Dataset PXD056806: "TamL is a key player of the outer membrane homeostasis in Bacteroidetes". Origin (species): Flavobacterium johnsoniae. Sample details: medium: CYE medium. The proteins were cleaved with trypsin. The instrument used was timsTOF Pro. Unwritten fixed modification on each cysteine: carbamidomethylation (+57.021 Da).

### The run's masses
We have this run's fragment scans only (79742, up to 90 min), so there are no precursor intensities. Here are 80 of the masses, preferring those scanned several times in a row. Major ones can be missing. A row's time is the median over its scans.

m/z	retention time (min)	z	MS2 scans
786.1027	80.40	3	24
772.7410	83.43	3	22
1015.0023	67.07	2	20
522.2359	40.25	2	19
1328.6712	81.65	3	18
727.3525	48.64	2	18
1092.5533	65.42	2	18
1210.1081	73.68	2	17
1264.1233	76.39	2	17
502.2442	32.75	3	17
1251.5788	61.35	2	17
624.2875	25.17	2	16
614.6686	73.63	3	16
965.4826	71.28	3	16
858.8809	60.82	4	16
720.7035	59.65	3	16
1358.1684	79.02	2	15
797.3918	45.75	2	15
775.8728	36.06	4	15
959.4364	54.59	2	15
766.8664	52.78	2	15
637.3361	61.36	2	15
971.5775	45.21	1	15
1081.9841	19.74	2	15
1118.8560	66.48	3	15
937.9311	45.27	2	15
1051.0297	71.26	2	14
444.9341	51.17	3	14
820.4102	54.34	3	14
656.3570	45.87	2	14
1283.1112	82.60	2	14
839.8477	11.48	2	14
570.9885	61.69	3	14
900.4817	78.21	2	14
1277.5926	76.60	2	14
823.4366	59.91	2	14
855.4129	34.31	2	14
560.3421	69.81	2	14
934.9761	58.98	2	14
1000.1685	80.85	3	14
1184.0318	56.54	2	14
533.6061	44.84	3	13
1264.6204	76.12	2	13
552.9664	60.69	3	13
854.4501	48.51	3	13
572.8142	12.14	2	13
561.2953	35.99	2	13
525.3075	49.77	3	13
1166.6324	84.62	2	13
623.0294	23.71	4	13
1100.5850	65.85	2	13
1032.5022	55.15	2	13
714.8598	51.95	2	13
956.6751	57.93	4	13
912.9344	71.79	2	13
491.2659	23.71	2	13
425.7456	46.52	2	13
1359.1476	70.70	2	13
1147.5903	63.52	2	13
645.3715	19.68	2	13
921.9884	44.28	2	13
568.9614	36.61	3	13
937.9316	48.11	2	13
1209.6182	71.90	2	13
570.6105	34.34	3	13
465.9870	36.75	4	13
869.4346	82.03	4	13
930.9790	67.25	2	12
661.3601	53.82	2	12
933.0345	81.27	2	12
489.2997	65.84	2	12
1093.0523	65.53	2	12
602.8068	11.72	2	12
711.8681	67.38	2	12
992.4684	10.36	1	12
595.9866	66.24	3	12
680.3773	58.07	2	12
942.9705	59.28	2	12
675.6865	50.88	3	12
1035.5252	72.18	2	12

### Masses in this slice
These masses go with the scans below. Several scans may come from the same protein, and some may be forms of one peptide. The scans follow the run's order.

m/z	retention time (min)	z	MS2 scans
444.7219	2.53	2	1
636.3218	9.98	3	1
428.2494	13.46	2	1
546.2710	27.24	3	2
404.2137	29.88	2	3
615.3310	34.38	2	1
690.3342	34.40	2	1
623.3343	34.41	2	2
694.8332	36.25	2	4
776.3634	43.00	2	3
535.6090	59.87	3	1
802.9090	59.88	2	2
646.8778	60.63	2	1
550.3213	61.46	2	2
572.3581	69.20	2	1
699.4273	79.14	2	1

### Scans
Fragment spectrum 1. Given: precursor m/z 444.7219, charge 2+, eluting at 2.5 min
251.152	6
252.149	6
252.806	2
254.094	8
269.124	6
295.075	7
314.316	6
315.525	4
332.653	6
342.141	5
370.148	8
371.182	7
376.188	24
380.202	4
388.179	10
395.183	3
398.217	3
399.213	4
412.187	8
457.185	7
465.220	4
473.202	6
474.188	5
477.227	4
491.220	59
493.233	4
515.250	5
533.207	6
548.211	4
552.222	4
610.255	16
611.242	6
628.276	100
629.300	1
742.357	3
Sequences that fit:
  FLHDSNR 0.99
Peak identities: y3 (376.188) | y4 (491.220) | y5 (628.276) | y6^2 (371.182) | b3 (398.217) | y4-18 (473.202) | y4-17 (474.188) | y5-18 (610.255) | y5-17 (611.242) | b3-18 (380.202)

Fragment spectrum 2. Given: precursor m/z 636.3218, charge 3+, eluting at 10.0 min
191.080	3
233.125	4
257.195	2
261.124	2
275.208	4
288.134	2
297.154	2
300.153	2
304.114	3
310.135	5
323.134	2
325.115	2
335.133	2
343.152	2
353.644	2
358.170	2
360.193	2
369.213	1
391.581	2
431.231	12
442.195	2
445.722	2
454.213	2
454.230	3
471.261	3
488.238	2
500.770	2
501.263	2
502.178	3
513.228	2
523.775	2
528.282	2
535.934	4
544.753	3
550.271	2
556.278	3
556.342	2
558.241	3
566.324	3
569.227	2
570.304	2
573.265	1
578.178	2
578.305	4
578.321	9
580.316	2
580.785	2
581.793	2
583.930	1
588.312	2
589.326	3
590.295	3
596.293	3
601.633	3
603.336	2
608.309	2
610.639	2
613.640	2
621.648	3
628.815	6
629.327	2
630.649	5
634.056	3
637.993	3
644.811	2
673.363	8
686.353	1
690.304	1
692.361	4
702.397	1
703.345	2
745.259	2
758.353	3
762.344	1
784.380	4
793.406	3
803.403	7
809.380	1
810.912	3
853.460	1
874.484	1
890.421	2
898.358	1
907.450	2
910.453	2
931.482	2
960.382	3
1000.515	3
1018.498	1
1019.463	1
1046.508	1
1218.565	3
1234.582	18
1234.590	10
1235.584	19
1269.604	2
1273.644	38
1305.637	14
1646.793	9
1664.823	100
Sequences that fit:
  NKPYVAPTENTNSTDKK 0.99
Peak identities: y2 (275.208) | y5 (578.321) | y6 (692.361) | y7 (793.406) | y8 (907.450) | y8^2 (454.230) | y11 (1234.590) | y12 (1305.637) | y14^2 (784.380) | y15 (1664.823) | b6 (673.363) | b9 (1000.515) | b11^2 (608.309) | y8-17 (890.421) | y8-17^2 (445.722) | y9-18 (1018.498) | y9-17 (1019.463) | y12-17^2 (644.811) | y15-18 (1646.793) | b8-18 (853.460) | precursor-17^3 (630.649) | int(PY) (261.124) | int(STD) (304.114) | int(PYV) (360.193) | int(VAPT) (369.213) | int(PYVA) (431.231) | int(PTEN) (442.195) | int(PYVAP) (528.282)

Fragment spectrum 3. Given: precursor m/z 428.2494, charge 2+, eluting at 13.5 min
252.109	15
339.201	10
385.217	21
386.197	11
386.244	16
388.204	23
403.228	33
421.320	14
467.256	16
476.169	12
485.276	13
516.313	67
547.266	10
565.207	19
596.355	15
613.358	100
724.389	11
Sequences that fit:
  IEPIQQK 0.70
  other 0.30
Peak identities: y3 (403.228) | y4 (516.313) | y5 (613.358) | y3-18 (385.217) | y3-17 (386.197) | y6-18 (724.389) | int(PIQ) (339.201)

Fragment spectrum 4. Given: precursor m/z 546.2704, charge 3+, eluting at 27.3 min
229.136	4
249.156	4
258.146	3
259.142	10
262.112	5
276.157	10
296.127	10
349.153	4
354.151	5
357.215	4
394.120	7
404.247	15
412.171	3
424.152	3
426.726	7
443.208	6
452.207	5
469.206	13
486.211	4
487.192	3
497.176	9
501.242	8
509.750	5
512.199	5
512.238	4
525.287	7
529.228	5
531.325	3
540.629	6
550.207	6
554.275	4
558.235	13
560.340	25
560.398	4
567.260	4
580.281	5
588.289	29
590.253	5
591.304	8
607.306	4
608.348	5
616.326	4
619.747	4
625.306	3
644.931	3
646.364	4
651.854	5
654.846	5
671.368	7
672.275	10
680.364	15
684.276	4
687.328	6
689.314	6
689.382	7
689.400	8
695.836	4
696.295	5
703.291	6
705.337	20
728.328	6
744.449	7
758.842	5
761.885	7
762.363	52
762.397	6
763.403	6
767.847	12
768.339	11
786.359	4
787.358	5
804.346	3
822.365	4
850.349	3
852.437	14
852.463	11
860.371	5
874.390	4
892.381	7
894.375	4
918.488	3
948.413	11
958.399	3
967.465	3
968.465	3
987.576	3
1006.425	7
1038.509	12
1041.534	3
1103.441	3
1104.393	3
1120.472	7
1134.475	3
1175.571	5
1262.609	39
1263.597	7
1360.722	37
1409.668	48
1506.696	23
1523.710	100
Sequences that fit:
  INFSHADYEGVKEK 0.99
Peak identities: y2 (276.157) | y3 (404.247) | y5 (560.340) | y6 (689.382) | y7 (852.437) | y7^2 (426.726) | y8 (967.465) | y9 (1038.509) | y10 (1175.571) | y10^2 (588.289) | y11 (1262.609) | y12 (1409.668) | y12^2 (705.337) | y13 (1523.710) | y13^2 (762.363) | b8 (948.413) | b10 (1134.475) | y2-18 (258.146) | y6-18 (671.368) | y13-17 (1506.696) | b7-17 (768.339) | int(NFS) (349.153) | int(VKE) (357.215) | int(NFSH) (486.211) | int(HADY) (487.192) | y8+i (968.465)

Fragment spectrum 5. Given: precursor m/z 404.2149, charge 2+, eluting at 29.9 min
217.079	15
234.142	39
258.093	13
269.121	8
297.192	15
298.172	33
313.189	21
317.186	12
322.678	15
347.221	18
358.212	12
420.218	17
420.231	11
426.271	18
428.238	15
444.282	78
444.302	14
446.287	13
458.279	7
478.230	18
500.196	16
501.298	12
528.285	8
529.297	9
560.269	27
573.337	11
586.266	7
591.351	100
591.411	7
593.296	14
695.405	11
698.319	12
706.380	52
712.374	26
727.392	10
Sequences that fit:
  TDFPISK 0.98
Peak identities: y2 (234.142) | y4 (444.282) | y5 (591.351) | y6 (706.380) | b2 (217.079) | y4-18 (426.271) | y5-18 (573.337) | int(FPI) (358.212)

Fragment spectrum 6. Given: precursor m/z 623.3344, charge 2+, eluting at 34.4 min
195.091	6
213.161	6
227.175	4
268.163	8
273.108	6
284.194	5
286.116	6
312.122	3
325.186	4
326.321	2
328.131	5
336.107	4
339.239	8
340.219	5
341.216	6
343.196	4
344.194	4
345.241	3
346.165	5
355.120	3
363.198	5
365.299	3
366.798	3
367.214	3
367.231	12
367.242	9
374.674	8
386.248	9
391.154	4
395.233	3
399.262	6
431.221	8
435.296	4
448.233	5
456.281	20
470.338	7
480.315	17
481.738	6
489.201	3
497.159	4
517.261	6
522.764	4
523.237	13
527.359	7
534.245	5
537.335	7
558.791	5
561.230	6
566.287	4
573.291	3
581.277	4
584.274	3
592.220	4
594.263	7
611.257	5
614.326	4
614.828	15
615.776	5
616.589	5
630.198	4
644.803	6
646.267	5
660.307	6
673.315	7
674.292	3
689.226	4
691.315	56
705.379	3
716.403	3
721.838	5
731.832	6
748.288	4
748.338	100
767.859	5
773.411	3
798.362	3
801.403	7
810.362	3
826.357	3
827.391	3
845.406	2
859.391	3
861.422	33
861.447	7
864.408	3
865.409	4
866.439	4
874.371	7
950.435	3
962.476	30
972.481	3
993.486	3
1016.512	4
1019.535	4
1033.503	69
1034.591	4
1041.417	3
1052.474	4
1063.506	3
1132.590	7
Sequences that fit:
  IVATLGPACSTR 0.99
Peak identities: y3 (363.198) | y4 (523.237) | y5 (594.263) | y6 (691.315) | y6^2 (346.165) | y7 (748.338) | y7^2 (374.674) | y8 (861.422) | y8^2 (431.221) | y9 (962.476) | y9^2 (481.738) | y10 (1033.503) | y10^2 (517.261) | y11 (1132.590) | b2 (213.161) | b3 (284.194) | y6-18 (673.315) | y6-17 (674.292) | b4-18 (367.231) | b5-18 (480.315) | b6-18 (537.335) | precursor-18^2 (614.326) | precursor-17^2 (614.828) | int(ATLG) (343.196)

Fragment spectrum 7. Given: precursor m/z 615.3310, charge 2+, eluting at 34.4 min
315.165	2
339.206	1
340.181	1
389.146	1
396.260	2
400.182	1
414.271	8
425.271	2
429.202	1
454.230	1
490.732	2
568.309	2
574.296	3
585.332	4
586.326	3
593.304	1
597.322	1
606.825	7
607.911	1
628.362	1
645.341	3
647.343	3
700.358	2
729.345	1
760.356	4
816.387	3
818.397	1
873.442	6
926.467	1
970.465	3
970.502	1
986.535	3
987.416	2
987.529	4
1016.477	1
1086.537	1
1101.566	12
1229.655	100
Sequences that fit:
  KDIIDACPGIK 0.99
Peak identities: y4 (414.271) | y5 (574.296) | y6 (645.341) | y7 (760.356) | y8 (873.442) | y9 (986.535) | y10 (1101.566) | b5 (585.332) | b7 (816.387) | b9 (970.465) | y4-18 (396.260) | b3-18 (339.206) | b3-17 (340.181) | b5-17 (568.309) | b7-17^2 (400.182) | precursor-17^2 (606.825) | precursor (1229.655)

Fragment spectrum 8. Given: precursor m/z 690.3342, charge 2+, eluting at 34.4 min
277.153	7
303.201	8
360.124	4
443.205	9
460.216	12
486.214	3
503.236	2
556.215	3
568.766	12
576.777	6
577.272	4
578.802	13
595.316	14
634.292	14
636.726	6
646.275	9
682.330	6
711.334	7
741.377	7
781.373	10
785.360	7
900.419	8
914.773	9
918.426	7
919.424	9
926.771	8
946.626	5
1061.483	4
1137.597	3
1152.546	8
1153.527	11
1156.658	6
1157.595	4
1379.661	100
Compared with scan 4, this peptide measures about 257.14 Da lighter. Shifted by that mass: scan 4's y5 to 303.201 (y3 here), y7 to 595.316 (y5 here), y9 to 781.373 (y7 here), y10 to 918.426 (y8 here), y12 to 1152.546 (y10 here).
Sequences that fit:
  INFSHADYEGVK 0.99
Peak identities: y3 (303.201) | y5 (595.316) | y7 (781.373) | y8 (918.426) | y9^2 (503.236) | y10 (1152.546) | y10^2 (576.777) | b7 (785.360) | y8-18 (900.419) | precursor (1379.661) | int(FSHA) (443.205) | int(NFSH) (486.214)

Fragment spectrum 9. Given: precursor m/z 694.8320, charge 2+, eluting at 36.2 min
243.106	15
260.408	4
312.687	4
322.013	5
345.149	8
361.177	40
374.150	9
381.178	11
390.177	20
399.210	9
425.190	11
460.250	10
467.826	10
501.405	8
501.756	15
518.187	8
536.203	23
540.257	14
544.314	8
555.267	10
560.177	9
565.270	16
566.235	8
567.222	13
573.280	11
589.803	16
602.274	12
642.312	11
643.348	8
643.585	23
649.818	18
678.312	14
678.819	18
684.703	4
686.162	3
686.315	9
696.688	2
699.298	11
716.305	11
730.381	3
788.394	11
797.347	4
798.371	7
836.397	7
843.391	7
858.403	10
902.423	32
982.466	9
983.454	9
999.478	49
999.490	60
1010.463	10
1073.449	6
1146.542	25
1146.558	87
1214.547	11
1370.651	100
Sequences that fit:
  QNFPNDVNVGER 0.99
Peak identities: y3 (361.177) | y4 (460.250) | y7 (788.394) | y8 (902.423) | y9 (999.490) | y10 (1146.558) | b2 (243.106) | b3 (390.177) | b6 (716.305) | b11 (1214.547) | y9-17 (982.466) | y10-17^2 (565.270) | b7-18 (797.347) | b9-18 (1010.463) | precursor-17^2 (686.315)

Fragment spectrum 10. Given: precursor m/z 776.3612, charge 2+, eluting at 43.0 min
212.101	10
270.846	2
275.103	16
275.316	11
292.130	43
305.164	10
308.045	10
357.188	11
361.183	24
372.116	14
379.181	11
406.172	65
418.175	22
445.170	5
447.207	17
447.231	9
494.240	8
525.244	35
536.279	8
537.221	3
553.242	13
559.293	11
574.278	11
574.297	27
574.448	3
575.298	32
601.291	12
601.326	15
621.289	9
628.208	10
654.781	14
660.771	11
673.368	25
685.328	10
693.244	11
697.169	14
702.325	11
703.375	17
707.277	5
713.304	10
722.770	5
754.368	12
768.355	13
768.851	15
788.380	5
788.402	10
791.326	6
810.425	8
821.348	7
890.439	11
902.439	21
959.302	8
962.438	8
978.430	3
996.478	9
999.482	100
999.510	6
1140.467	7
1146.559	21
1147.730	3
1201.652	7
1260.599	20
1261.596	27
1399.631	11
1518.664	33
Relative to scan 9, the neutral mass is about 163.06 Da heavier. The peaks in common include scan 9's y3, y7, y8, y9 and y10. Shifted by that mass: that scan's b2 to 406.172 (b3 here), b3 to 553.242 (b4 here).
Sequences that fit:
  YQNFPNDVNVGER 0.99
Peak identities: y3 (361.183) | y5 (574.297) | y6 (673.368) | y7 (788.380) | y8 (902.439) | y9 (999.482) | y10 (1146.559) | y11 (1260.599) | b2 (292.130) | b3 (406.172) | b4 (553.242) | b8 (978.430) | b2-17 (275.103) | a4 (525.244) | y11+i (1261.596)

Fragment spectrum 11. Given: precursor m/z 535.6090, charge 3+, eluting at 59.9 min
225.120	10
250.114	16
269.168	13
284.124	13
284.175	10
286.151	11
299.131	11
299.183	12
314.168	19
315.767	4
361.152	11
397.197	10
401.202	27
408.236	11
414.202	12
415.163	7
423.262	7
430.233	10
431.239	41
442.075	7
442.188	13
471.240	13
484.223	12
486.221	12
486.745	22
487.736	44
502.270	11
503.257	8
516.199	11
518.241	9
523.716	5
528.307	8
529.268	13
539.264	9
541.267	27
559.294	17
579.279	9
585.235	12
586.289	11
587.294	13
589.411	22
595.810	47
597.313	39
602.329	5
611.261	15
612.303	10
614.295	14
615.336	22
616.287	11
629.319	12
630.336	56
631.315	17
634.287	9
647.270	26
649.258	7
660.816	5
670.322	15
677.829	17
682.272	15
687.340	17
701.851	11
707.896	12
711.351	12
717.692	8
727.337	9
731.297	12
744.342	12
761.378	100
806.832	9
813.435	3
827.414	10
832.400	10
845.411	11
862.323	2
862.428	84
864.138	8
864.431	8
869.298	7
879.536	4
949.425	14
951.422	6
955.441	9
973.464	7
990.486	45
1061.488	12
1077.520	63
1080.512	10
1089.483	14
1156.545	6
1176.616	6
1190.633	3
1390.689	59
Sequences that fit:
  TIAELSQTMAQFHK 0.99
Peak identities: y2 (284.175) | y3 (431.239) | y4 (559.294) | y5 (630.336) | y6 (761.378) | y7 (862.428) | y8 (990.486) | y9 (1077.520) | y9^2 (539.264) | y10^2 (595.810) | y12 (1390.689) | b5 (528.307) | b6 (615.336) | y6-17 (744.342) | y7-17 (845.411) | y8-17 (973.464) | y8-18^2 (486.745) | y10-17^2 (587.294) | y12-17^2 (687.340) | b6-18 (597.313) | b8-17 (827.414) | b11-18 (1156.545) | int(AELS) (401.202) | int(LSQT) (430.233)

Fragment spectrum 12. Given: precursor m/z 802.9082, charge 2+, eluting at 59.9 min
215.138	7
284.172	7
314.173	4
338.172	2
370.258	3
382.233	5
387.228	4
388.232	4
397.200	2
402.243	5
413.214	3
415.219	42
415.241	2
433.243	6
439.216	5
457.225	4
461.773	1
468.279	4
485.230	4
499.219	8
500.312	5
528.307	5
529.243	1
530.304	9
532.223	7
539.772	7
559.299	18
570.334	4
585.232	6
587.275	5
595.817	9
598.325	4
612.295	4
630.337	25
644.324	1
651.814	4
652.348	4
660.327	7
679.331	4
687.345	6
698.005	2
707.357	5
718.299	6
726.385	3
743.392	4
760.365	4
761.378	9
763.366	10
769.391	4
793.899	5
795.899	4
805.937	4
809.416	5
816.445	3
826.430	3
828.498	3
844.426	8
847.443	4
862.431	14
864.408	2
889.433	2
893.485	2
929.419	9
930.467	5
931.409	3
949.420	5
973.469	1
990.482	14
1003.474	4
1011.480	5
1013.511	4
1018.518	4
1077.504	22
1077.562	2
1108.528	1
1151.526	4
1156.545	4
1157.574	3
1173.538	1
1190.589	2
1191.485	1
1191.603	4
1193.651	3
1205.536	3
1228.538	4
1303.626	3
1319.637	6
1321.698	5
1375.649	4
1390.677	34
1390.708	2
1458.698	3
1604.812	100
The same neutral mass as scan 11, in a different charge state and at about the same time. Shared peaks include scan 11's y2, y4, y5, y6, y7, y8, y9 and y12.
Sequences that fit:
  TIAELSQTMAQFHK 0.99
Peak identities: y2 (284.172) | y4 (559.299) | y5 (630.337) | y6 (761.378) | y7 (862.431) | y8 (990.482) | y9 (1077.504) | y10 (1190.589) | y11 (1319.637) | y11^2 (660.327) | y12 (1390.677) | b2 (215.138) | b4 (415.219) | b5 (528.307) | b7 (743.392) | b8 (844.426) | b13 (1458.698) | y8-17 (973.469) | y11-17^2 (651.814) | b8-18 (826.430) | b11-18 (1156.545) | b12-18 (1303.626) | a8 (816.445) | precursor-18^2 (793.899) | precursor (1604.812) | int(IAE) (314.173)

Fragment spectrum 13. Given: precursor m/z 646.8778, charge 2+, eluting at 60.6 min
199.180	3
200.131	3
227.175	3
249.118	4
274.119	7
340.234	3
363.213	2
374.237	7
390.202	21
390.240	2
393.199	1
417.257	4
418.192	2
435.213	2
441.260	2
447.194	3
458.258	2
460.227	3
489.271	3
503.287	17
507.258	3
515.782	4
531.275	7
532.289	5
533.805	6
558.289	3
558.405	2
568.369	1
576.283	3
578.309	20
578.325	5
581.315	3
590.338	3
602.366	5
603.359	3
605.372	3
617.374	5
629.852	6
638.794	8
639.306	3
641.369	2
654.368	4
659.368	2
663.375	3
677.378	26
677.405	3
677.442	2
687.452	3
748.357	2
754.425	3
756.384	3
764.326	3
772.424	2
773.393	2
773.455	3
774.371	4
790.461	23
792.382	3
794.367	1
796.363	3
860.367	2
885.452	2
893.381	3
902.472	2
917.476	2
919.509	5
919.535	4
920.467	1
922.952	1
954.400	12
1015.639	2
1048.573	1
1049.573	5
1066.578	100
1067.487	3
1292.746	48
Sequences that fit:
  LIFEIVSTDKK 0.99
Peak identities: y3 (390.240) | y5 (578.309) | y6 (677.378) | y7 (790.461) | y8 (919.509) | y9 (1066.578) | y10^2 (590.338) | b2 (227.175) | b3 (374.237) | b4 (503.287) | y6-18 (659.368) | y7-17 (773.455) | y8-17 (902.472) | y9-18 (1048.573) | a2 (199.180) | precursor (1292.746) | int(IFE) (390.202) | int(FEIV) (489.271)

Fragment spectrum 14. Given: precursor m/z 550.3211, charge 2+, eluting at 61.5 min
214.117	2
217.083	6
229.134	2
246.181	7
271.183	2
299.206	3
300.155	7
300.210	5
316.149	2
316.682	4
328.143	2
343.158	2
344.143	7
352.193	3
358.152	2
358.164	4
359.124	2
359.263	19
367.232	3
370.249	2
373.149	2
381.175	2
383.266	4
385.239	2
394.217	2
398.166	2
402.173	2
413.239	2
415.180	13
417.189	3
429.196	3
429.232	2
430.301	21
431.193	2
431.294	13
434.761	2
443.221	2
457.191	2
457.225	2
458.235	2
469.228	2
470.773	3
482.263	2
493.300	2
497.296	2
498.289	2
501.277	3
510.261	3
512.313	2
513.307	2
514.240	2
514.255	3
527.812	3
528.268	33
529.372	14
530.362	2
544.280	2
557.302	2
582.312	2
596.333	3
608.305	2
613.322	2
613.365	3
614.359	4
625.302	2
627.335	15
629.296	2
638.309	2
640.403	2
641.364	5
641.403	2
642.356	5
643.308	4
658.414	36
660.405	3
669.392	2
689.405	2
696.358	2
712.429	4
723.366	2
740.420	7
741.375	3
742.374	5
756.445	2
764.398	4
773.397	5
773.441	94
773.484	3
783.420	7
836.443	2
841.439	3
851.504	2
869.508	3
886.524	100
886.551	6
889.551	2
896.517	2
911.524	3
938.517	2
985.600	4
Sequences that fit:
  GGVIDEVALVK 0.99
Peak identities: y2 (246.181) | y3 (359.263) | y4 (430.301) | y5 (529.372) | y6 (658.414) | y7 (773.441) | y8 (886.524) | y9 (985.600) | y9^2 (493.300) | b3 (214.117) | b8 (741.375) | y6-18 (640.403) | y8-17 (869.508) | y8-18^2 (434.761) | b8-18 (723.366) | b9-18 (836.443) | int(EVA) (300.155) | int(DEV) (344.143) | int(VALV) (383.266) | int(EVAL) (413.239) | int(DEVA) (415.180)

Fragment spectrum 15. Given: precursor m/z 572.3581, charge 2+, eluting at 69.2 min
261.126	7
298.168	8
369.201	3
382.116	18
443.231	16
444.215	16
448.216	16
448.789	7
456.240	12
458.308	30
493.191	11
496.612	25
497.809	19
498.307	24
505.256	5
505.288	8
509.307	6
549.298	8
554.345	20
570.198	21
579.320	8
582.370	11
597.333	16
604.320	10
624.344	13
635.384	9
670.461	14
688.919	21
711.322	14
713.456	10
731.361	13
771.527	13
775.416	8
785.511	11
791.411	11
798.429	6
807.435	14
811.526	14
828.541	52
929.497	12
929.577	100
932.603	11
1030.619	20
Sequences that fit:
  ITTGTVLGIIR 0.99
Peak identities: y4 (458.308) | y6 (670.461) | y9 (929.577) | y10 (1030.619) | b5-18 (456.240)

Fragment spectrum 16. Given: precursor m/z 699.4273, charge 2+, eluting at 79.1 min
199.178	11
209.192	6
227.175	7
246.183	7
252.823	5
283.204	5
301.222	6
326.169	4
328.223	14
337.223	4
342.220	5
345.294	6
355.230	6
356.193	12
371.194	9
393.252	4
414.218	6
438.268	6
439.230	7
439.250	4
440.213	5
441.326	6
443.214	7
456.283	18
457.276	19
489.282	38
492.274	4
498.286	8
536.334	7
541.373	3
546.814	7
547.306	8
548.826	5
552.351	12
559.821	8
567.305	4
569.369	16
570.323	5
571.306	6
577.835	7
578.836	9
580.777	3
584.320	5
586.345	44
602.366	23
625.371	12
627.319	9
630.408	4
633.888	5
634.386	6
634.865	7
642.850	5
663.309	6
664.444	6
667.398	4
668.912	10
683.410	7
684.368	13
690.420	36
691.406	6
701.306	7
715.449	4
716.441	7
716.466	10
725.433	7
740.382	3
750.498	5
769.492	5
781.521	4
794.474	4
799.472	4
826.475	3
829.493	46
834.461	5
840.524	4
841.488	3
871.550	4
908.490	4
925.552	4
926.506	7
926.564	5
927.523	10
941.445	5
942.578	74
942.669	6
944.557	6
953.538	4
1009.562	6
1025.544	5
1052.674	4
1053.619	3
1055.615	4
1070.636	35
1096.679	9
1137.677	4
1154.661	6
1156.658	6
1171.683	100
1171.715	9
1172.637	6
Sequences that fit:
  ILTQLNLLWGVK 0.99
Peak identities: y2 (246.183) | y4 (489.282) | y5 (602.366) | y6 (715.449) | y7 (829.493) | y8 (942.578) | y9 (1070.636) | y10 (1171.683) | y10^2 (586.345) | b2 (227.175) | b3 (328.223) | b4 (456.283) | b5 (569.369) | b6 (683.410) | y8-17 (925.552) | y10-17 (1154.661) | y10-17^2 (577.835) | y11-18^2 (633.888) | b4-18 (438.268) | a2 (199.178) | a5 (541.373) | precursor-18^2 (690.420) | int(QLN) (356.193) | y11-18^2+i (634.386)

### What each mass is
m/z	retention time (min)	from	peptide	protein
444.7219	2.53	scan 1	FLHDSNR	D-isomer specific 2-hydroxyacid dehydrogenase, NAD-binding (A5FH27)
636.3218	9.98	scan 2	NKPYVAPTENTNSTDKK	Phospholipid/cholesterol/gamma-HCH transport system substrate-binding protein (A0A1M5IDS1)
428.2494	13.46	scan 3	IEPIQQK (uncertain)	Phospholipid/cholesterol/gamma-HCH transport system substrate-binding protein (A0A1M5IDS1), if the peptide is right
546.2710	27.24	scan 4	INFSHADYEGVKEK	Pyruvate kinase (A0A1M5HC92)
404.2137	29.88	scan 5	TDFPISK	Phospholipid/cholesterol/gamma-HCH transport system substrate-binding protein (A0A1M5IDS1)
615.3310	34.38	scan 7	KDIIDACPGIK	D-isomer specific 2-hydroxyacid dehydrogenase, NAD-binding (A5FH27)
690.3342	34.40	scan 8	INFSHADYEGVK	Pyruvate kinase (A0A1M5HC92)
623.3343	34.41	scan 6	IVATLGPACSTR	Pyruvate kinase (A0A1M5HC92)
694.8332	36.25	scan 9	QNFPNDVNVGER	Pyruvate kinase (A0A1M5HC92)
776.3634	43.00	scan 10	YQNFPNDVNVGER	Pyruvate kinase (A0A1M5HC92)
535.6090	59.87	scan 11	TIAELSQTMAQFHK	Phospholipid/cholesterol/gamma-HCH transport system substrate-binding protein (A0A1M5IDS1)
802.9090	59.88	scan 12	TIAELSQTMAQFHK	Phospholipid/cholesterol/gamma-HCH transport system substrate-binding protein (A0A1M5IDS1)
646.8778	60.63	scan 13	LIFEIVSTDKK	Pyruvate kinase (A0A1M5HC92)
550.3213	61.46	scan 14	GGVIDEVALVK	D-isomer specific 2-hydroxyacid dehydrogenase, NAD-binding (A5FH27)
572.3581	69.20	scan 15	ITTGTVLGIIR	Secretion system C-terminal sorting domain-containing protein (A5FHZ4)
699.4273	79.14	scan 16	ILTQLNLLWGVK	Pyruvate kinase (A0A1M5HC92)

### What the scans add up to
- Scans 1, 7 and 14: 3 peptides of D-isomer specific 2-hydroxyacid dehydrogenase, NAD-binding (Fjoh_2461, A5FH27). These scans cover residues 56-66, 115-121 and 245-255 of its 316 residues.
- Scans 2, 5, 11 and 12: 3 peptides of Phospholipid/cholesterol/gamma-HCH transport system substrate-binding protein (SAMN05444388_10254, A0A1M5IDS1). These scans cover residues 85-91, 178-191 and 305-321 of its 321 residues. Scan 3 may belong here too.
- Scans 4, 6, 8, 9, 10, 13 and 16: 7 peptides of Pyruvate kinase (SAMN05444388_101800, A0A1M5HC92). These scans cover residues 9-20, 36-49, 111-123, 131-141 and 410-421 of its 477 residues.